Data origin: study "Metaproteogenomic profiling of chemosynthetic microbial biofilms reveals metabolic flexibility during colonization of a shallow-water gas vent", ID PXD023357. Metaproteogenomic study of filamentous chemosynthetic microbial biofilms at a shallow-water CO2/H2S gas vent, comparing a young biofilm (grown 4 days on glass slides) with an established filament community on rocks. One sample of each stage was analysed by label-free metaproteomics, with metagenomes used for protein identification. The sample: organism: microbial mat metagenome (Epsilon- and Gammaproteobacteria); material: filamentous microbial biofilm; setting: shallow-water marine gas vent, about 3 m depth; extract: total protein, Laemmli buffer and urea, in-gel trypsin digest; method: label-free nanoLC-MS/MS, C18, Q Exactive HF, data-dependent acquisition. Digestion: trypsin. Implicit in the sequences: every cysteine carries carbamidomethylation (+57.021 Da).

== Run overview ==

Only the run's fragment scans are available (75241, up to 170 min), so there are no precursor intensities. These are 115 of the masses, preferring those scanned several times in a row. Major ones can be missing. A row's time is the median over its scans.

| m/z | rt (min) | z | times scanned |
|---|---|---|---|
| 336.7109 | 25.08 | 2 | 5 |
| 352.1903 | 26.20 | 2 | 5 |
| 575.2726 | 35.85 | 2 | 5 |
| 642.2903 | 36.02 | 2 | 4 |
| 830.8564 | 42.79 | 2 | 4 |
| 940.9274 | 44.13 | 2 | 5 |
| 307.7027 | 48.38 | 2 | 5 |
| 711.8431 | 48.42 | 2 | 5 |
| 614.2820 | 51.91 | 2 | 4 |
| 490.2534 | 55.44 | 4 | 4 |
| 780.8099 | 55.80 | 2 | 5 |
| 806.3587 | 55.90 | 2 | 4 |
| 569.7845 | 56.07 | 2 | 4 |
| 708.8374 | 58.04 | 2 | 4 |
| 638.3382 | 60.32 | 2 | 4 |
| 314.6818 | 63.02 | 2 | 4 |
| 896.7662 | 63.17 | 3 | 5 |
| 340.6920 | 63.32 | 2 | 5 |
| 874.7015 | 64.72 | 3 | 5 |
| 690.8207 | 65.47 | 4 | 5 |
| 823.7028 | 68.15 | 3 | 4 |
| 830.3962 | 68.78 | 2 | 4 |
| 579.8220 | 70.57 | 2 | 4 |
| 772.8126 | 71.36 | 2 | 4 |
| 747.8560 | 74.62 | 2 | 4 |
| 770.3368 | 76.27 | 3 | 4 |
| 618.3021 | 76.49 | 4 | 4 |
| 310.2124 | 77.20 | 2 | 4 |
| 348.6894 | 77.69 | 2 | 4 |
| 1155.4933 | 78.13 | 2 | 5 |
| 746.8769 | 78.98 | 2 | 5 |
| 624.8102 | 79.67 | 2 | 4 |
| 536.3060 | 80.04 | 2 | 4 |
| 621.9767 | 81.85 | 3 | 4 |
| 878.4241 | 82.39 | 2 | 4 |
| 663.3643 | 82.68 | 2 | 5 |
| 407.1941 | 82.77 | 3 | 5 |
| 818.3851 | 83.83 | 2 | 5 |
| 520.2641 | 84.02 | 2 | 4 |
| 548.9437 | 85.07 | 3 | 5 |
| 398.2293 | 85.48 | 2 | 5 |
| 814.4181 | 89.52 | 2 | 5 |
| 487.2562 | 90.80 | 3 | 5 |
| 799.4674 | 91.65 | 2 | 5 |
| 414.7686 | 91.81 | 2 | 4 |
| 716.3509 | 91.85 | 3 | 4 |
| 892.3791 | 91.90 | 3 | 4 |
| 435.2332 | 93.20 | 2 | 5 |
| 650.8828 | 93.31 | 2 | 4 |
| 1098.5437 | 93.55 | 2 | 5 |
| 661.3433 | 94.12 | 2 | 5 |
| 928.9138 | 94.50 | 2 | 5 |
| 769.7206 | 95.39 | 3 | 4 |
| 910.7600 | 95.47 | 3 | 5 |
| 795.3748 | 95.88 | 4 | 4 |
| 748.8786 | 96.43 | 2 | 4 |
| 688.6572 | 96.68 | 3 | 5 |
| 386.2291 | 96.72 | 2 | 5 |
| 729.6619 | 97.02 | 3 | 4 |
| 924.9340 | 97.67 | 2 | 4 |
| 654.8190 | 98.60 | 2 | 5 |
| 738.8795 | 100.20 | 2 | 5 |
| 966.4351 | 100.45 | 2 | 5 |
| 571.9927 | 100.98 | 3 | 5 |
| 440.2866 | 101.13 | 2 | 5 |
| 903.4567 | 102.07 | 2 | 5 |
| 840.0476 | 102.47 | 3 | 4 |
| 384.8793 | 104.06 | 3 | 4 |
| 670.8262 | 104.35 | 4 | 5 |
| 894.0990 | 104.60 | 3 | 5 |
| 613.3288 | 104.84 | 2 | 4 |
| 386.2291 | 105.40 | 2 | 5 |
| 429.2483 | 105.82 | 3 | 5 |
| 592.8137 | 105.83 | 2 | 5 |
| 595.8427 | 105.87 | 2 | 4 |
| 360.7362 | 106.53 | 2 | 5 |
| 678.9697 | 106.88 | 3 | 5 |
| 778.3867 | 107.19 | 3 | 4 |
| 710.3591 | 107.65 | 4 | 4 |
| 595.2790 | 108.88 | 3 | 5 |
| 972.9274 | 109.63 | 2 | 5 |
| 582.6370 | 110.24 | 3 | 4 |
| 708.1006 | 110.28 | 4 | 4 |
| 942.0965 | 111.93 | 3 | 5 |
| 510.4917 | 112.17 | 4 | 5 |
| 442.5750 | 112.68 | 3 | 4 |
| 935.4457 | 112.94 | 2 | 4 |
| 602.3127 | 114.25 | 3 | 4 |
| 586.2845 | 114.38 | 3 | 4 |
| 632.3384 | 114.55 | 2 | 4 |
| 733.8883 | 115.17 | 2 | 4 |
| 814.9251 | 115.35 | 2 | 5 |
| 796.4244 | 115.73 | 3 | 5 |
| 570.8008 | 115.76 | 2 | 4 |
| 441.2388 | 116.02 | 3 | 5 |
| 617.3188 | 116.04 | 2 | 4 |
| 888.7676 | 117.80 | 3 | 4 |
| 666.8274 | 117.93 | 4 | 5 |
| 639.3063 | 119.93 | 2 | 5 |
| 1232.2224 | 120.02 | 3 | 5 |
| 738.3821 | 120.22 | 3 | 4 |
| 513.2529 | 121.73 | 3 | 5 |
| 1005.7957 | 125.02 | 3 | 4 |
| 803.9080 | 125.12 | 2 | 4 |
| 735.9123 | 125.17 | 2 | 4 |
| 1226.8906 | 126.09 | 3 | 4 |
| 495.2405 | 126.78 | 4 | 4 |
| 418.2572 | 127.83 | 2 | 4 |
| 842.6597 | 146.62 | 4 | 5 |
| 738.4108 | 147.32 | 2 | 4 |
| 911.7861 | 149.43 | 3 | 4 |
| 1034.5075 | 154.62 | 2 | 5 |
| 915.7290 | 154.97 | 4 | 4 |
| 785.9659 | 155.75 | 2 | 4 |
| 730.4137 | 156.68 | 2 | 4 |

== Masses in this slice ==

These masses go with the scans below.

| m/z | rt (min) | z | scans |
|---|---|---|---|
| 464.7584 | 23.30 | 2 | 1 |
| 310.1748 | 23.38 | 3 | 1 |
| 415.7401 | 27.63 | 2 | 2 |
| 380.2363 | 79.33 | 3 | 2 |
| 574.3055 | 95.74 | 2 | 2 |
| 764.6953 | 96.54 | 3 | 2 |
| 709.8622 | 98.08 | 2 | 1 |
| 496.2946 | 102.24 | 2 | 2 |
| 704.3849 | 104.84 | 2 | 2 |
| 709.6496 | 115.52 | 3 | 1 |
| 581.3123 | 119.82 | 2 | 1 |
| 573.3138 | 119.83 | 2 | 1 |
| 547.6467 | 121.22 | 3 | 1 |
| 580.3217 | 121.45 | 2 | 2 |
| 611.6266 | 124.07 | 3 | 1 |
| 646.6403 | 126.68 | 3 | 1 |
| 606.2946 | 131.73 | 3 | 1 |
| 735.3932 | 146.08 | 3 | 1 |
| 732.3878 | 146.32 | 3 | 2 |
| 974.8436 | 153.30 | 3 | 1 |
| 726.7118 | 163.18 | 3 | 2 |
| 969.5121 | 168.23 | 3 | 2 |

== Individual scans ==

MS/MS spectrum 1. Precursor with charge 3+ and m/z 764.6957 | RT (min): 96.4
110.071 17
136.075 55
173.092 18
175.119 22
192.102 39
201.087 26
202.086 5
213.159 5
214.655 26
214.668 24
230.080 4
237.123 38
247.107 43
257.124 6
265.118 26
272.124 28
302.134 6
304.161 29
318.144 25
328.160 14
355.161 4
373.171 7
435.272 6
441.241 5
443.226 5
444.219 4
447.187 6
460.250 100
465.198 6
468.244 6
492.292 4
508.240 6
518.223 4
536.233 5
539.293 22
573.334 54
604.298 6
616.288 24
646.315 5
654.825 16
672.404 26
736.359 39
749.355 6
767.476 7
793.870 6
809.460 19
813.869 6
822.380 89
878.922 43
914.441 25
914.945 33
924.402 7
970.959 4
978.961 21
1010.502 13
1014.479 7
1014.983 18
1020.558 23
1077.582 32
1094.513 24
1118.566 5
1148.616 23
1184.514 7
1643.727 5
Potential peptides: {"YTAEALGDYCAGPNHVLPTSR": 0.99}
Peak assignments: 175.12 is y1, 460.25 is y4, 573.33 is y5, 672.40 is y6, 809.46 is y7, 1020.56 is y9, 1077.58 is y10, 539.29 is y10++, 1148.62 is y11, 654.83 is y12++, 736.36 is y13++, 793.87 is y14++, 822.38 is y15++, 878.92 is y16++, 914.44 is y17++, 978.96 is y18++, 1014.48 is y19++, 265.12 is b2, 465.20 is b4, 536.23 is b5, 443.23 is y4-NH3, 646.32 is y12-NH3++, 813.87 is y15-NH3++, 247.11 is b2-H2O, 318.14 is b3-H2O, 447.19 is b4-H2O, 518.22 is b5-H2O, 237.12 is a2, 508.24 is a5, 173.09 is internal-TA, 201.09 is internal-AE, 213.16 is internal-VL, 272.12 is internal-AEA, 302.13 is internal-TAE, 373.17 is internal-TAEA, 110.07 is imm H, 136.08 is imm Y, 914.95 is y17++ 13C

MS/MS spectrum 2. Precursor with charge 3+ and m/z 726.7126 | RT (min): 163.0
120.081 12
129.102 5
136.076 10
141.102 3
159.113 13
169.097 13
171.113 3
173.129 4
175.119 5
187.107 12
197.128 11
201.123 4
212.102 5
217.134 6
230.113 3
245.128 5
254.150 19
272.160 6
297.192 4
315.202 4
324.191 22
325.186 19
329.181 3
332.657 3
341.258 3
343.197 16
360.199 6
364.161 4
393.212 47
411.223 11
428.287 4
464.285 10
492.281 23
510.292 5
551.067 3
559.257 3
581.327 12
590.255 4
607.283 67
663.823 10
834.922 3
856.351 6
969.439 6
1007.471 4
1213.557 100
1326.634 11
Potential peptides: {"(pyro)-QIVSVAASLIPFLEHDDANR": 0.99}
Peak assignments: 175.12 is y1, 360.20 is y3, 590.26 is y5, 364.16 is y6++, 856.35 is y7, 969.44 is y8, 1213.56 is y10, 607.28 is y10++, 1326.63 is y11, 663.82 is y11++, 834.92 is y15++, 324.19 is b3, 411.22 is b4, 510.29 is b5, 581.33 is b6, 393.21 is b4-H2O, 492.28 is b5-H2O, 197.13 is a2, 159.11 is internal-VS-CO, 169.10 is internal-VS-H2O, 171.11 is internal-VA, 173.13 is internal-SL-CO, 187.11 is internal-VS, 201.12 is internal-SL, 212.10 is internal-AAS-H2O, 217.13 is internal-PF-CO, 230.11 is internal-AAS, 245.13 is internal-PF, 254.15 is internal-ASL-H2O, 272.16 is internal-ASL, 329.18 is internal-SVAA, 343.20 is internal-AASL, 120.08 is imm F

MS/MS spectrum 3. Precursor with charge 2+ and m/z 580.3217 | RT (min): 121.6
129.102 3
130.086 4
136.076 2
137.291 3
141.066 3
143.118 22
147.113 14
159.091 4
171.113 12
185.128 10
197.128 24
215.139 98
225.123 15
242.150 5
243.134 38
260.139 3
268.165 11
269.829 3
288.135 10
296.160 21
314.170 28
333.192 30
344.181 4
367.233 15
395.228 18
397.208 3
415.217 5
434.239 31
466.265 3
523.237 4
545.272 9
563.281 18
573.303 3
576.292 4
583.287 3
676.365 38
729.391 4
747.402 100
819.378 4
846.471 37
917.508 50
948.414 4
Potential peptides: not identified

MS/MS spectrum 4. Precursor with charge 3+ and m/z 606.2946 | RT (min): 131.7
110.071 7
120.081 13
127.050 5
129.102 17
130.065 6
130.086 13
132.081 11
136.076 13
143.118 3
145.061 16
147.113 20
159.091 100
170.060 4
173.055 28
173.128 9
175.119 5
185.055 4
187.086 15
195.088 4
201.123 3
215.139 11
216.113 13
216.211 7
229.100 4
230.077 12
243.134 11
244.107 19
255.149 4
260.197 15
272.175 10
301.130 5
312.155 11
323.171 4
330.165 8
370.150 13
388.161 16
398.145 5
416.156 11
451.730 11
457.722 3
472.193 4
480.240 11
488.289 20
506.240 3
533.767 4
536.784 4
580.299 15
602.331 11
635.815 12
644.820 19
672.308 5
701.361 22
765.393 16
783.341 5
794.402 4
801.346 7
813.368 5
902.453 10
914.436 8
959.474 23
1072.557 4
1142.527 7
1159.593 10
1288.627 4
Potential peptides: {"DGGWIESIGHYNPMIK": 0.99}
Peak assignments: 147.11 is y1, 260.20 is y2, 488.29 is y4, 602.33 is y5, 765.39 is y6, 902.45 is y7, 451.73 is y7++, 959.47 is y8, 480.24 is y8++, 1072.56 is y9, 536.78 is y9++, 1159.59 is y10, 580.30 is y10++, 1288.63 is y11, 644.82 is y11++, 701.36 is y12++, 794.40 is y13++, 173.06 is b2, 230.08 is b3, 416.16 is b4, 129.10 is y1-H2O, 130.09 is y1-NH3, 635.82 is y11-H2O++, 398.15 is b4-H2O, 145.06 is a2, 388.16 is a4, 173.13 is internal-SI-CO, 195.09 is internal-GH, 201.12 is internal-SI, 215.14 is internal-IE-CO, 216.11 is internal-GW-CO, 229.10 is internal-PM, 243.13 is internal-IE, 244.11 is internal-GW, 301.13 is internal-HY, 312.16 is internal-IES-H2O, 330.17 is internal-IES, 472.19 is internal-GHYN, 110.07 is imm H, 136.08 is imm Y, 159.09 is imm W

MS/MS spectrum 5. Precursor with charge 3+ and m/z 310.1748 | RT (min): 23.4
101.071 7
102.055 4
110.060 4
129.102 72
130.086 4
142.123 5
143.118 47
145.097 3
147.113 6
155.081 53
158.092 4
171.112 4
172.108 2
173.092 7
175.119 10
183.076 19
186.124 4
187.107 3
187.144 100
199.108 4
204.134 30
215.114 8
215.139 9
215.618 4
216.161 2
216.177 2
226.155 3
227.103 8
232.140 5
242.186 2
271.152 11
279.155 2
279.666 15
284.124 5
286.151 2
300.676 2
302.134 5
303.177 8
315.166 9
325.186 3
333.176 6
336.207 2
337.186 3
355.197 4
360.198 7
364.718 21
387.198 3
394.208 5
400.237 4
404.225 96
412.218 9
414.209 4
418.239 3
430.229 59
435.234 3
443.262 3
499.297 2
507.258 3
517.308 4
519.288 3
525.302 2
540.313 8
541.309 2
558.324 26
Potential peptides: {"EAGIKPEGK": 0.99}
Peak assignments: 147.11 is y1, 204.13 is y2, 333.18 is y3, 430.23 is y4, 215.62 is y4++, 558.32 is y5, 279.67 is y5++, 336.21 is y6++, 364.72 is y7++, 400.24 is y8++, 129.10 is y1-H2O, 130.09 is y1-NH3, 186.12 is y2-H2O, 187.11 is y2-NH3, 315.17 is y3-H2O, 412.22 is y4-H2O, 540.31 is y5-H2O, 271.15 is y5-NH3++, 183.08 is b2-H2O, 102.06 is a1, 173.09 is a2, 284.12 is internal-PEG, 337.19 is internal-KPE-H2O, 355.20 is internal-KPE

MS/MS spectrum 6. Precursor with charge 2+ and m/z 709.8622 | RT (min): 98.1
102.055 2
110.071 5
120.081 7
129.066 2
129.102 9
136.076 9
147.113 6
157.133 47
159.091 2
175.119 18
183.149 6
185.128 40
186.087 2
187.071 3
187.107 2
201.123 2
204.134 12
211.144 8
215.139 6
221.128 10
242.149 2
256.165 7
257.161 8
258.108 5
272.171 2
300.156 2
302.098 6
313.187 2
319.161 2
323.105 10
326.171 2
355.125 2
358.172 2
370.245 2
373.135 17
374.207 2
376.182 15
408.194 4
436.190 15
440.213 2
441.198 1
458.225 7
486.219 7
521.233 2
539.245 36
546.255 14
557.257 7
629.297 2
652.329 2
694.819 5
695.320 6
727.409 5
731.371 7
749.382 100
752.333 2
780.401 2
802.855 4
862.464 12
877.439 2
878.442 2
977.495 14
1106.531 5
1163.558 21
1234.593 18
Potential peptides: {"ALAGEDIPIYGDGK": 0.99}
Peak assignments: 147.11 is y1, 204.13 is y2, 319.16 is y3, 376.18 is y4, 539.25 is y5, 652.33 is y6, 749.38 is y7, 862.46 is y8, 977.50 is y9, 1106.53 is y10, 1163.56 is y11, 1234.59 is y12, 185.13 is b2, 256.17 is b3, 313.19 is b4, 557.26 is b6, 129.10 is y1-H2O, 187.11 is y2-NH3, 358.17 is y4-H2O, 521.23 is y5-H2O, 731.37 is y7-H2O, 157.13 is a2, 129.07 is internal-AG, 183.15 is internal-IP-CO, 187.07 is internal-GE, 211.14 is internal-IP, 242.15 is internal-LAG, 258.11 is internal-AGE, 302.10 is internal-GED, 326.17 is internal-DIP, 373.14 is internal-AGED, 374.21 is internal-PIY, 546.26 is internal-PIYGD, 102.06 is imm E, 136.08 is imm Y

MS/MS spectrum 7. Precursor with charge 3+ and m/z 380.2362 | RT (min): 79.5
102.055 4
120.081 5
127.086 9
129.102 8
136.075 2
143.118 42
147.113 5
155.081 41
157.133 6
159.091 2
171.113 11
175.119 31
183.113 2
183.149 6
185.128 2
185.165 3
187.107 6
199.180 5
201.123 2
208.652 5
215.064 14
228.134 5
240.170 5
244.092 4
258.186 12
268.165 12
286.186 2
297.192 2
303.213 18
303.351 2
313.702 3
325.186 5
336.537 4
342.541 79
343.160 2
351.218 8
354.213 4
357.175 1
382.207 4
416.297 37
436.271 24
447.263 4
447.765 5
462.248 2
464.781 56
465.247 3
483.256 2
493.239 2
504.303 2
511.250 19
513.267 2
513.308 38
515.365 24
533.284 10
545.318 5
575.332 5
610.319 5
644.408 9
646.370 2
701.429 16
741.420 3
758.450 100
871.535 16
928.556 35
Potential peptides: {"IPGLGGEVLKR": 0.99}
Peak assignments: 175.12 is y1, 303.21 is y2, 416.30 is y3, 208.65 is y3++, 515.37 is y4, 258.19 is y4++, 644.41 is y5, 701.43 is y6, 351.22 is y6++, 758.45 is y7, 871.54 is y8, 436.27 is y8++, 928.56 is y9, 464.78 is y9++, 513.31 is y10++, 342.54 is y10+++, 268.17 is b3, 286.19 is y2-NH3, 313.70 is y5-H2O++, 741.42 is y7-NH3, 504.30 is y10-H2O++, 183.15 is a2, 240.17 is a3, 127.09 is internal-PG-CO, 143.12 is internal-GL-CO, 155.08 is internal-PG, 171.11 is internal-GL, 228.13 is internal-GLG, 244.09 is internal-GGE, 325.19 is internal-PGLG, 343.16 is internal-GGEV, 357.18 is internal-LGGE, 382.21 is internal-PGLGG, 511.25 is internal-PGLGGE, 102.06 is imm E

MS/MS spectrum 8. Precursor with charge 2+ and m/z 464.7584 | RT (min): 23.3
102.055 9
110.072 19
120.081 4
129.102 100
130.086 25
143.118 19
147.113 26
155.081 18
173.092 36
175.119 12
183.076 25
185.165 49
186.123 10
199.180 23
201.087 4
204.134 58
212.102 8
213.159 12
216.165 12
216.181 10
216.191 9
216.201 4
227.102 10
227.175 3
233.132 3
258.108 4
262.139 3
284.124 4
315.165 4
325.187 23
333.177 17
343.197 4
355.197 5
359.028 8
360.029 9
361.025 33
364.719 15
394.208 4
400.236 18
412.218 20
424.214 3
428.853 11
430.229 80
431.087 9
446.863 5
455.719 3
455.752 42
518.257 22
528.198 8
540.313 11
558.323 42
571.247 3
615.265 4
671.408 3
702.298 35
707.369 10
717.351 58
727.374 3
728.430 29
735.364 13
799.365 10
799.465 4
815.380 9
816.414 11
The same neutral mass as scan 5, in a different charge state and at about the same time. Recurring here: that scan's y1, y2, y3, y4, y5, y7++ and y8++.
Potential peptides: {"EAGIKPEGK": 0.99}
Peak assignments: 147.11 is y1, 204.13 is y2, 333.18 is y3, 430.23 is y4, 558.32 is y5, 671.41 is y6, 728.43 is y7, 364.72 is y7++, 799.47 is y8, 400.24 is y8++, 201.09 is b2, 258.11 is b3, 129.10 is y1-H2O, 130.09 is y1-NH3, 186.12 is y2-H2O, 315.17 is y3-H2O, 412.22 is y4-H2O, 540.31 is y5-H2O, 183.08 is b2-H2O, 707.37 is b7-H2O, 102.06 is a1, 173.09 is a2, 455.75 is p-H2O++, 227.10 is internal-PE, 284.12 is internal-PEG, 355.20 is internal-KPE

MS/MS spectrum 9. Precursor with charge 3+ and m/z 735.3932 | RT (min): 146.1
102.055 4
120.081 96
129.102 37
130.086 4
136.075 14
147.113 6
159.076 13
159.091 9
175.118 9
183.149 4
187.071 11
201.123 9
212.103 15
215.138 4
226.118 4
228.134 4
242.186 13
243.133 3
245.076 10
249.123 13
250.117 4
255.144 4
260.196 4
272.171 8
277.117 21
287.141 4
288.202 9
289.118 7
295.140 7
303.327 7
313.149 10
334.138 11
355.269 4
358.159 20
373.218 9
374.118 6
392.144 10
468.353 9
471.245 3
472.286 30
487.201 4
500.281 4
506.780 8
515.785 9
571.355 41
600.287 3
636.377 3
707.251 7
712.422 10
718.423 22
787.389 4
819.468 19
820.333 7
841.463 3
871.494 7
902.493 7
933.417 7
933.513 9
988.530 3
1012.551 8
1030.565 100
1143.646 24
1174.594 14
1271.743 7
Potential peptides: {"DAFEDELLKIPNTFVVTPR": 0.99}
Peak assignments: 175.12 is y1, 272.17 is y2, 373.22 is y3, 472.29 is y4, 571.36 is y5, 718.42 is y6, 819.47 is y7, 933.51 is y8, 1030.57 is y9, 515.79 is y9++, 1143.65 is y10, 1271.74 is y11, 636.38 is y11++, 871.49 is y15++, 187.07 is b2, 334.14 is b3, 707.25 is b6, 820.33 is b7, 933.42 is b8, 1174.59 is b10, 255.14 is y2-NH3, 228.13 is y4-NH3++, 1012.55 is y9-H2O, 506.78 is y9-H2O++, 159.08 is a2, 201.12 is internal-VT, 212.10 is internal-PN, 215.14 is internal-EL-CO, 242.19 is internal-LK, 243.13 is internal-EL, 245.08 is internal-ED, 249.12 is internal-TF, 277.12 is internal-FE, 295.14 is internal-PNT-H2O, 313.15 is internal-PNT, 355.27 is internal-LLK, 358.16 is internal-DEL, 374.12 is internal-EDE, 392.14 is internal-FED, 468.35 is internal-LLKI, 471.25 is internal-DELL, 487.20 is internal-EDEL, 102.06 is imm E, 120.08 is imm F

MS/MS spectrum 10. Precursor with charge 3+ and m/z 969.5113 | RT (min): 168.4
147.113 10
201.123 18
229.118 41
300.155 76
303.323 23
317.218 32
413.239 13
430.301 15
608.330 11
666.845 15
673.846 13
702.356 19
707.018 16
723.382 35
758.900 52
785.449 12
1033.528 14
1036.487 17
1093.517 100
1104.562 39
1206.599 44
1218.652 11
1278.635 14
Potential peptides: {"DIALPVLHMPQMVALALGCTESEIGLK": 0.99}
Peak assignments: 147.11 is y1, 317.22 is y3, 430.30 is y4, 1036.49 is y9, 1093.52 is y10, 1206.60 is y11, 229.12 is b2, 300.16 is b3, 413.24 is b4, 608.33 is b11++, 673.85 is b12++, 723.38 is b13++, 758.90 is b14++, 201.12 is a2

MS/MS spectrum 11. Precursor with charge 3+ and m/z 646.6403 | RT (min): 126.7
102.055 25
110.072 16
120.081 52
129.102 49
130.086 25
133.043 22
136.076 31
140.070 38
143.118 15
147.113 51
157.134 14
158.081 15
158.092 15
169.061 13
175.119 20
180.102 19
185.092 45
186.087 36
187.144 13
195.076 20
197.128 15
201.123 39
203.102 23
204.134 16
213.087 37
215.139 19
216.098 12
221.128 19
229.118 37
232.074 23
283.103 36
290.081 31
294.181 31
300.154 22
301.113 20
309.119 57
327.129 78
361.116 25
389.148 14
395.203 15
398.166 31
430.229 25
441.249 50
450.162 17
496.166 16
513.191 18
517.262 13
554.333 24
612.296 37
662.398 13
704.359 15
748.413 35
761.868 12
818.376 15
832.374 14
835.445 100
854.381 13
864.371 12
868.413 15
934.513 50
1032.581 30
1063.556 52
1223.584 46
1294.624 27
Potential peptides: {"ETNADLACEVSGHIFFK": 0.99}
Peak assignments: 147.11 is y1, 294.18 is y2, 441.25 is y3, 221.13 is y3++, 554.33 is y4, 748.41 is y6, 835.45 is y7, 934.51 is y8, 1063.56 is y9, 1223.58 is y10, 612.30 is y10++, 1294.62 is y11, 704.36 is y12++, 761.87 is y13++, 129.10 is y1-H2O, 130.09 is y1-NH3, 213.09 is b2-H2O, 327.13 is b3-H2O, 398.17 is b4-H2O, 513.19 is b5-H2O, 102.06 is a1, 203.10 is a2, 158.09 is internal-NA-CO, 186.09 is internal-NA, 201.12 is internal-DL-CO, 216.10 is internal-TN, 229.12 is internal-DL, 232.07 is internal-AC, 290.08 is internal-CE, 300.15 is internal-ADL, 301.11 is internal-NAD, 361.12 is internal-ACE, 389.15 is internal-CEV, 395.20 is internal-SGHI, 110.07 is imm H, 120.08 is imm F, 133.04 is imm C(cam)

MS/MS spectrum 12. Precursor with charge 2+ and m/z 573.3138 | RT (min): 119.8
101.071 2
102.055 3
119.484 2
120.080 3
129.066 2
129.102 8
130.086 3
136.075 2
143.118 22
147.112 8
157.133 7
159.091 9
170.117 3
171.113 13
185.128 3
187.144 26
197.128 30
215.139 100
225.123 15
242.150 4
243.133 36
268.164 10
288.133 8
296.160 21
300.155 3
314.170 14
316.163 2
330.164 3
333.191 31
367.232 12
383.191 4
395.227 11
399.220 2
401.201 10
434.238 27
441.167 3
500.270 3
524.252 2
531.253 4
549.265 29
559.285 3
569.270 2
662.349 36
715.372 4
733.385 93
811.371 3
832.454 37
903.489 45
Potential peptides: {"ELAVALDTWK": 0.99}
Peak assignments: 147.11 is y1, 333.19 is y2, 434.24 is y3, 549.27 is y4, 662.35 is y5, 733.39 is y6, 832.45 is y7, 903.49 is y8, 243.13 is b2, 314.17 is b3, 129.10 is y1-H2O, 130.09 is y1-NH3, 316.16 is y2-NH3, 531.25 is y4-H2O, 715.37 is y6-H2O, 225.12 is b2-H2O, 296.16 is b3-H2O, 395.23 is b4-H2O, 102.06 is a1, 215.14 is a2, 143.12 is internal-AV-CO, 157.13 is internal-LA-CO, 171.11 is internal-AV, 185.13 is internal-LA, 242.15 is internal-AVA, 288.13 is internal-TW, 300.16 is internal-ALD, 330.16 is internal-LDT, 399.22 is internal-VALD, 401.20 is internal-ALDT, 159.09 is imm W

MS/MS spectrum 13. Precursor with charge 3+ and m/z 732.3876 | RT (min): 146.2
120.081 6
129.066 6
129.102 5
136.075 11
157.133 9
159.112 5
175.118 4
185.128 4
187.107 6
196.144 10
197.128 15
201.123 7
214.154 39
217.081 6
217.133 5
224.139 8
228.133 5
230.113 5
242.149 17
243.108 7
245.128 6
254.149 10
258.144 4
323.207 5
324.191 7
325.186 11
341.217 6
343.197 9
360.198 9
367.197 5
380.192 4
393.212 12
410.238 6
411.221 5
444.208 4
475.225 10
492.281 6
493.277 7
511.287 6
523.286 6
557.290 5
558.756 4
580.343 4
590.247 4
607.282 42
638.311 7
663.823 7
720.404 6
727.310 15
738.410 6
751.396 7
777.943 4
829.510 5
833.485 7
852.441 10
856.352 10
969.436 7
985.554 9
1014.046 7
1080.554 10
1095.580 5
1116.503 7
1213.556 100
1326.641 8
Relative to scan 2, this peptide measures about 17.03 Da heavier. Shared peaks include that scan's y3, y5, y7, y8, y10, y10++, y11 and y11++. Shifted by that mass: scan 2's b3 to 341.22.
Potential peptides: {"QIVSVAASLIPFLEHDDANR": 0.99}
Peak assignments: 175.12 is y1, 360.20 is y3, 475.23 is y4, 590.25 is y5, 727.31 is y6, 856.35 is y7, 969.44 is y8, 1116.50 is y9, 558.76 is y9++, 1213.56 is y10, 607.28 is y10++, 1326.64 is y11, 663.82 is y11++, 242.15 is b2, 341.22 is b3, 224.14 is b2-H2O, 323.21 is b3-H2O, 324.19 is b3-NH3, 410.24 is b4-H2O, 411.22 is b4-NH3, 580.34 is b6-H2O, 738.41 is b8-H2O, 214.15 is a2, 159.11 is internal-VS-CO, 187.11 is internal-VS, 201.12 is internal-SL, 217.13 is internal-PF-CO, 230.11 is internal-AAS, 245.13 is internal-PF, 258.14 is internal-SVA, 343.20 is internal-AASL, 380.19 is internal-LEH, 120.08 is imm F

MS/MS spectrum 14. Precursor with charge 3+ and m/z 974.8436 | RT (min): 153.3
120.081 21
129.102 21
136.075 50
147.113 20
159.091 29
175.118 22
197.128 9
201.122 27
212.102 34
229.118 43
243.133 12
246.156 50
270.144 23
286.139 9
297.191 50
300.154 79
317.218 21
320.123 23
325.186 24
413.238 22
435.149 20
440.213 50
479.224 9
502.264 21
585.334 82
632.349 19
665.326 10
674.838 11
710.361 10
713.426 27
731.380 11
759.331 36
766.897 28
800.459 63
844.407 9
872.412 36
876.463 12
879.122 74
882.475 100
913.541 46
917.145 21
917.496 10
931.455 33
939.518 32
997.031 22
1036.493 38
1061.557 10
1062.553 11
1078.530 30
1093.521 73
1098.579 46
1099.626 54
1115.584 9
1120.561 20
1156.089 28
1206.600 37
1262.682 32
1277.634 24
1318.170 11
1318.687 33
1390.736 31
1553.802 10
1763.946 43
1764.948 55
Against scan 10, the neutral mass is about 16.00 Da heavier. Shared peaks include scan 10's b2, b3, b4, y1, y3, y9, y10 and y11. Shifted by that mass, divided by the ion's charge: scan 10's b13++ to 731.38, b14++ to 766.90.
Potential peptides: {"DIALPVLHM(ox)PQMVALALGCTESEIGLK": 0.50, "DIALPVLHMPQM(ox)VALALGCTESEIGLK": 0.40}
The peaks do not settle the modification site.
Peak assignments (first sequence): 147.11 is y1, 317.22 is y3, 876.46 is y8, 1036.49 is y9, 1093.52 is y10, 1206.60 is y11, 1277.63 is y12, 229.12 is b2, 300.15 is b3, 413.24 is b4, 731.38 is b13++, 766.90 is b14++, 129.10 is y1-H2O, 201.12 is a2

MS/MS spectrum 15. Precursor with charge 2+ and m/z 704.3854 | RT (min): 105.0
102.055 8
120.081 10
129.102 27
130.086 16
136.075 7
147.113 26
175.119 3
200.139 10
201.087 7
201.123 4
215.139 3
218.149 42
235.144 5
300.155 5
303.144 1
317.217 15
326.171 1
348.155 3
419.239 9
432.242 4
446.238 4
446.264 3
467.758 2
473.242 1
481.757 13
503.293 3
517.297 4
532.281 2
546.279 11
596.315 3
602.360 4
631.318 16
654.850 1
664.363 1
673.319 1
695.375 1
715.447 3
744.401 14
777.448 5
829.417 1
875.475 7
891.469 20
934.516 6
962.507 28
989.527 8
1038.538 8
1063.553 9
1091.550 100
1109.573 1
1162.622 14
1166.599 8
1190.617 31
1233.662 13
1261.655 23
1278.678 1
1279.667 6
Potential peptides: {"VYRPDLFAEVAK": 0.99}
Peak assignments: 147.11 is y1, 218.15 is y2, 317.22 is y3, 446.26 is y4, 517.30 is y5, 664.36 is y6, 777.45 is y7, 989.53 is y9, 654.85 is y11++, 419.24 is b3, 631.32 is b5, 744.40 is b6, 891.47 is b7, 446.24 is b7++, 962.51 is b8, 481.76 is b8++, 1091.55 is b9, 546.28 is b9++, 1190.62 is b10, 1261.66 is b11, 129.10 is y1-H2O, 130.09 is y1-NH3, 200.14 is y2-H2O, 201.12 is y2-NH3, 473.24 is b8-NH3++, 235.14 is a2, 934.52 is a8, 1063.55 is a9, 1162.62 is a10, 1233.66 is a11, 695.38 is p-H2O++, 201.09 is internal-AE, 300.16 is internal-AEV, 326.17 is internal-PDL, 348.16 is internal-FAE, 673.32 is internal-PDLFAE, 102.06 is imm E, 120.08 is imm F, 136.08 is imm Y

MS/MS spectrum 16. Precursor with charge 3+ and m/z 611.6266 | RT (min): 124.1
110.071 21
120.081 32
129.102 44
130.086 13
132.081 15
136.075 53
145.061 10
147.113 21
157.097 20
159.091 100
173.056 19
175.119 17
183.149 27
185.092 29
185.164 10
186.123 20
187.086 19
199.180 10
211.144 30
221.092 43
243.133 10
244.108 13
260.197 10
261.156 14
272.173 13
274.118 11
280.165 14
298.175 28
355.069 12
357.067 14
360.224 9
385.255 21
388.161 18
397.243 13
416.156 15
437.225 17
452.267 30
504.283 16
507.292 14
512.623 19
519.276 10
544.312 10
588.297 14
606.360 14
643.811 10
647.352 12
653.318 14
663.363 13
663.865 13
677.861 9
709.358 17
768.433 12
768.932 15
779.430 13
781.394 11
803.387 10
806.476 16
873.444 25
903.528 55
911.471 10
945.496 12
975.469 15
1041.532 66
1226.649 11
Against scan 4, the neutral mass is about 16.00 Da heavier. The peaks in common include that scan's b2, b4, y1 and y2. Shifted by that mass, divided by the ion's charge: scan 4's y4 to 504.28, y6 to 781.39, y8 to 975.47, y10++ to 588.30, y12++ to 709.36.
Potential peptides: {"DGGWIESIGHYNPM(ox)IK": 0.99}
Peak assignments: 147.11 is y1, 260.20 is y2, 504.28 is y4, 781.39 is y6, 975.47 is y8, 588.30 is y10++, 709.36 is y12++, 173.06 is b2, 416.16 is b4, 129.10 is y1-H2O, 130.09 is y1-NH3, 911.47 is y8-CH4SO, 643.81 is y11-H2O++, 145.06 is a2, 388.16 is a4, 110.07 is imm H, 136.08 is imm Y, 159.09 is imm W
Looks chimeric with: YGVPSLVFVNK (2+, m/z 611.85): 221.09 is b2, 261.16 is y2, 360.22 is y3, 507.29 is y4, 606.36 is y5, 806.48 is y7, 903.53 is y8

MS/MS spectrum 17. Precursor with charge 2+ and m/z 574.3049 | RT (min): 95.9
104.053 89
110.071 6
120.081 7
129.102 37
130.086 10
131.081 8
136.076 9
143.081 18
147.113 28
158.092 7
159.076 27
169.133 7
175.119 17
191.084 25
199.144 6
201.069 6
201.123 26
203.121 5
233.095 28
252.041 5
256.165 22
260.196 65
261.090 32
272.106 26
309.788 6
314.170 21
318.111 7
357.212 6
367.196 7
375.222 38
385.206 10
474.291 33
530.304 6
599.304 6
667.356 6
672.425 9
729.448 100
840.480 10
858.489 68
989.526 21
Potential peptides: {"ASMEGVVVDIK": 0.99}
Peak assignments: 147.11 is y1, 260.20 is y2, 375.22 is y3, 474.29 is y4, 672.43 is y6, 729.45 is y7, 858.49 is y8, 989.53 is y9, 159.08 is b2, 129.10 is y1-H2O, 130.09 is y1-NH3, 357.21 is y3-H2O, 840.48 is y8-H2O, 272.11 is b3-H2O, 131.08 is a2, 199.14 is internal-VV, 233.10 is internal-ME-CO, 256.17 is internal-GVV, 261.09 is internal-ME, 314.17 is internal-VVD, 318.11 is internal-MEG, 385.21 is internal-EGVV, 104.05 is imm M

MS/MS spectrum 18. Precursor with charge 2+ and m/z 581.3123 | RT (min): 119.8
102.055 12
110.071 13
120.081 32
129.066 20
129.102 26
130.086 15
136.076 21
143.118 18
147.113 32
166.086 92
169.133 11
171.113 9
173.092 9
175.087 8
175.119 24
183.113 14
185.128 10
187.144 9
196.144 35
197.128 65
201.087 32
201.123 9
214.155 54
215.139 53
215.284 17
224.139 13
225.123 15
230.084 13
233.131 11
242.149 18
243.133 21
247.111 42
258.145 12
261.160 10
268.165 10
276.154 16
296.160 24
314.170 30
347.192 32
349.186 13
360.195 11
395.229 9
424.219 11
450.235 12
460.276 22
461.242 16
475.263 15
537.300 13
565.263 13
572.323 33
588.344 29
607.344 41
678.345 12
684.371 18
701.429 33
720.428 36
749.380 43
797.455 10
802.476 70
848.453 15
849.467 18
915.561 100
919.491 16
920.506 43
Relative to scan 12, the neutral mass is about 16.00 Da heavier. The peaks in common include scan 12's b2, b3 and y1. Moved by the same mass: scan 12's y2 to 349.19, y3 to 450.24, y4 to 565.26, y5 to 678.35, y6 to 749.38.
Potential peptides: {"ELAVALDTW(ox)K": 0.90}
Peak assignments: 147.11 is y1, 349.19 is y2, 450.24 is y3, 565.26 is y4, 678.35 is y5, 749.38 is y6, 848.45 is y7, 919.49 is y8, 243.13 is b2, 314.17 is b3, 129.10 is y1-H2O, 130.09 is y1-NH3, 225.12 is b2-H2O, 296.16 is b3-H2O, 395.23 is b4-H2O, 102.06 is a1, 215.14 is a2, 242.15 is internal-AVA

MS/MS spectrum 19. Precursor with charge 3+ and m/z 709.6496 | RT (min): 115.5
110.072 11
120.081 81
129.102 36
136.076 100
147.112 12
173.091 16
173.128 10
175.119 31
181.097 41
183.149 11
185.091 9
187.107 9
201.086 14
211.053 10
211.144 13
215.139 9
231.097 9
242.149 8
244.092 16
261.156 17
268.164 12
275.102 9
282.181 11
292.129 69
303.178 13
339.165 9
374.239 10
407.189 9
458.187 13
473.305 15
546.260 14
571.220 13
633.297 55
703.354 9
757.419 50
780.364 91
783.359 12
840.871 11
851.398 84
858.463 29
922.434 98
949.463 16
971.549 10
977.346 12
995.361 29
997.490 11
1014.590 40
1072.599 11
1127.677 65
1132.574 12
Potential peptides: {"ETTGSMGDDTPIAAFSNEQR": 0.45, "ETTGSMGDDTPLAAFSNEQR": 0.45}
The sequence fits with Ile and with Leu.
Peak assignments (first sequence): 175.12 is y1, 303.18 is y2, 546.26 is y4, 633.30 is y5, 780.36 is y6, 851.40 is y7, 922.43 is y8, 1132.57 is y10, 231.10 is b2, 995.36 is b10, 458.19 is b5-H2O, 977.35 is b10-H2O, 183.15 is internal-PI-CO, 211.14 is internal-PI, 244.09 is internal-NE, 282.18 is internal-PIA, 120.08 is imm F

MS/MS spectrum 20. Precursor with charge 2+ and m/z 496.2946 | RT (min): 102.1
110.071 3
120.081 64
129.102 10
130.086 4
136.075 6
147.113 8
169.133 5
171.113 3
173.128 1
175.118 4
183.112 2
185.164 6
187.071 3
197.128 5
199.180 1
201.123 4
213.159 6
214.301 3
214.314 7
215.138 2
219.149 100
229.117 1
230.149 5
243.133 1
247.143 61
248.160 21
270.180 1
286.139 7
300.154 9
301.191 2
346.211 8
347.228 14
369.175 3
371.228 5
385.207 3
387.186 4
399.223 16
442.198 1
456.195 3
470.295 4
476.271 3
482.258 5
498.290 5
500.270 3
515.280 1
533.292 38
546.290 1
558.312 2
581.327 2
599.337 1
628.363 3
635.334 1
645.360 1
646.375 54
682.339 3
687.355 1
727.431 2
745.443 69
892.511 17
Potential peptides: not identified

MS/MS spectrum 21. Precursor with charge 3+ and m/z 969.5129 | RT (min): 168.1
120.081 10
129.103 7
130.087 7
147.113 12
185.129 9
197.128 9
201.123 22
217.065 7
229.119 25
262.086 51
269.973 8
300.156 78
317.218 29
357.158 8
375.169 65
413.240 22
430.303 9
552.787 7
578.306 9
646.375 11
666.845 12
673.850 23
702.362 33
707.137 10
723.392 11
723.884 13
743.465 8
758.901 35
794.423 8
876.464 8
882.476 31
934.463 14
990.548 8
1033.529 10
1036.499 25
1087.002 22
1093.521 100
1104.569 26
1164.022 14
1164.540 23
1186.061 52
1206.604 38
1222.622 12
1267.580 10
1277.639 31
The same precursor as scan 10 and at about the same time. The peaks in common include that scan's b13++, b14++, y1, y3, y4, y9, y10 and y11.
Potential peptides: {"DIALPVLHMPQMVALALGCTESEIGLK": 0.99}
Peak assignments: 147.11 is y1, 317.22 is y3, 430.30 is y4, 646.38 is y6, 876.46 is y8, 1036.50 is y9, 1093.52 is y10, 1206.60 is y11, 1277.64 is y12, 229.12 is b2, 300.16 is b3, 413.24 is b4, 990.55 is b9, 673.85 is b12++, 723.39 is b13++, 758.90 is b14++, 129.10 is y1-H2O, 130.09 is y1-NH3, 201.12 is a2, 185.13 is internal-IA, 197.13 is internal-PV, 262.09 is internal-CT, 357.16 is internal-MPQ

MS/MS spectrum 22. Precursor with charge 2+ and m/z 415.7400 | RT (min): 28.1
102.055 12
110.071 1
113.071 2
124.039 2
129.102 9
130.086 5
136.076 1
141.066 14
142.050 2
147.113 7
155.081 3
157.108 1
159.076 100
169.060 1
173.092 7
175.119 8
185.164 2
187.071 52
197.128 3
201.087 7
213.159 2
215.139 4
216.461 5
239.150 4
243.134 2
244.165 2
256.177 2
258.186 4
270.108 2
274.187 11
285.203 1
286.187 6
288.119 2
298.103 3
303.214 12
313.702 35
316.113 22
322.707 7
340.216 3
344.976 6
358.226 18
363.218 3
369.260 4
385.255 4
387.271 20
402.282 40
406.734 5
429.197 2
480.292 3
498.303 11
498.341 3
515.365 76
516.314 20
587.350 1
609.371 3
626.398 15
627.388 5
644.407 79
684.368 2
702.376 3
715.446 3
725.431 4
Potential peptides: not identified

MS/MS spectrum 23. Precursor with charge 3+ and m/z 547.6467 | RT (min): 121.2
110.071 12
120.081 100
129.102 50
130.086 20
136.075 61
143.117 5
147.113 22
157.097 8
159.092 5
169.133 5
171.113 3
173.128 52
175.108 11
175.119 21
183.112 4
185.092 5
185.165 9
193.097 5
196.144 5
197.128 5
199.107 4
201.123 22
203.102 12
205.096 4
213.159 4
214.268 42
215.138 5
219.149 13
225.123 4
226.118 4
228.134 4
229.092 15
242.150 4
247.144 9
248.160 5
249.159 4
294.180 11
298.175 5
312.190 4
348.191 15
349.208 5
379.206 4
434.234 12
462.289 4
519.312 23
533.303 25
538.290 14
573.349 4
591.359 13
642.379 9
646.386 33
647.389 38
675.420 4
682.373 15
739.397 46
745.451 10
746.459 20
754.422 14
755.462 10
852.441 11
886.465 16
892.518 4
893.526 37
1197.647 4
Potential peptides: {"TTLKPTLFGYGLTTK": 0.99}
Peak assignments: 147.11 is y1, 248.16 is y2, 349.21 is y3, 175.11 is y3++, 462.29 is y4, 519.31 is y5, 682.37 is y6, 739.40 is y7, 886.47 is y8, 1197.65 is y11, 203.10 is b2, 642.38 is b6, 755.46 is b7, 129.10 is y1-H2O, 130.09 is y1-NH3, 185.09 is b2-H2O, 298.18 is b3-H2O, 294.18 is internal-PTL-H2O, 312.19 is internal-PTL, 120.08 is imm F, 136.08 is imm Y

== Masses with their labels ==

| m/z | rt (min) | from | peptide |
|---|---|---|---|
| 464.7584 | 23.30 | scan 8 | EAGIKPEGK |
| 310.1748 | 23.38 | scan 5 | EAGIKPEGK |
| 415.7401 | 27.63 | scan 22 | no label |
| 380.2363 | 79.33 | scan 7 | IPGLGGEVLKR |
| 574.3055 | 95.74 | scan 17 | ASMEGVVVDIK |
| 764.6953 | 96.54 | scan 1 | YTAEALGDYCAGPNHVLPTSR |
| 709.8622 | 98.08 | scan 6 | ALAGEDIPIYGDGK |
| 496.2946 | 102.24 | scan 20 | no label |
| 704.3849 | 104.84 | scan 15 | VYRPDLFAEVAK |
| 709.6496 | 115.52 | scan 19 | ETTGSMGDDTPIAAFSNEQR (I or L uncertain) |
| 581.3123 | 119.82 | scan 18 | ELAVALDTW(ox)K |
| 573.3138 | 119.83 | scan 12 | ELAVALDTWK |
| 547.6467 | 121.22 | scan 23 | TTLKPTLFGYGLTTK |
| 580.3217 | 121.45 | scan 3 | no label |
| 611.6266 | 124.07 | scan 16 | DGGWIESIGHYNPM(ox)IK |
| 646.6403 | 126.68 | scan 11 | ETNADLACEVSGHIFFK |
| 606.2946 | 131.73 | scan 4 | DGGWIESIGHYNPMIK |
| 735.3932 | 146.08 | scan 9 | DAFEDELLKIPNTFVVTPR |
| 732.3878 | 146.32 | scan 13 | QIVSVAASLIPFLEHDDANR |
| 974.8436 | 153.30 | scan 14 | DIALPVLHM(ox)PQMVALALGCTESEIGLK (site uncertain) |
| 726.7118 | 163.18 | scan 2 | (pyro)-QIVSVAASLIPFLEHDDANR |
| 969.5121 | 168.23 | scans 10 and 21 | DIALPVLHMPQMVALALGCTESEIGLK |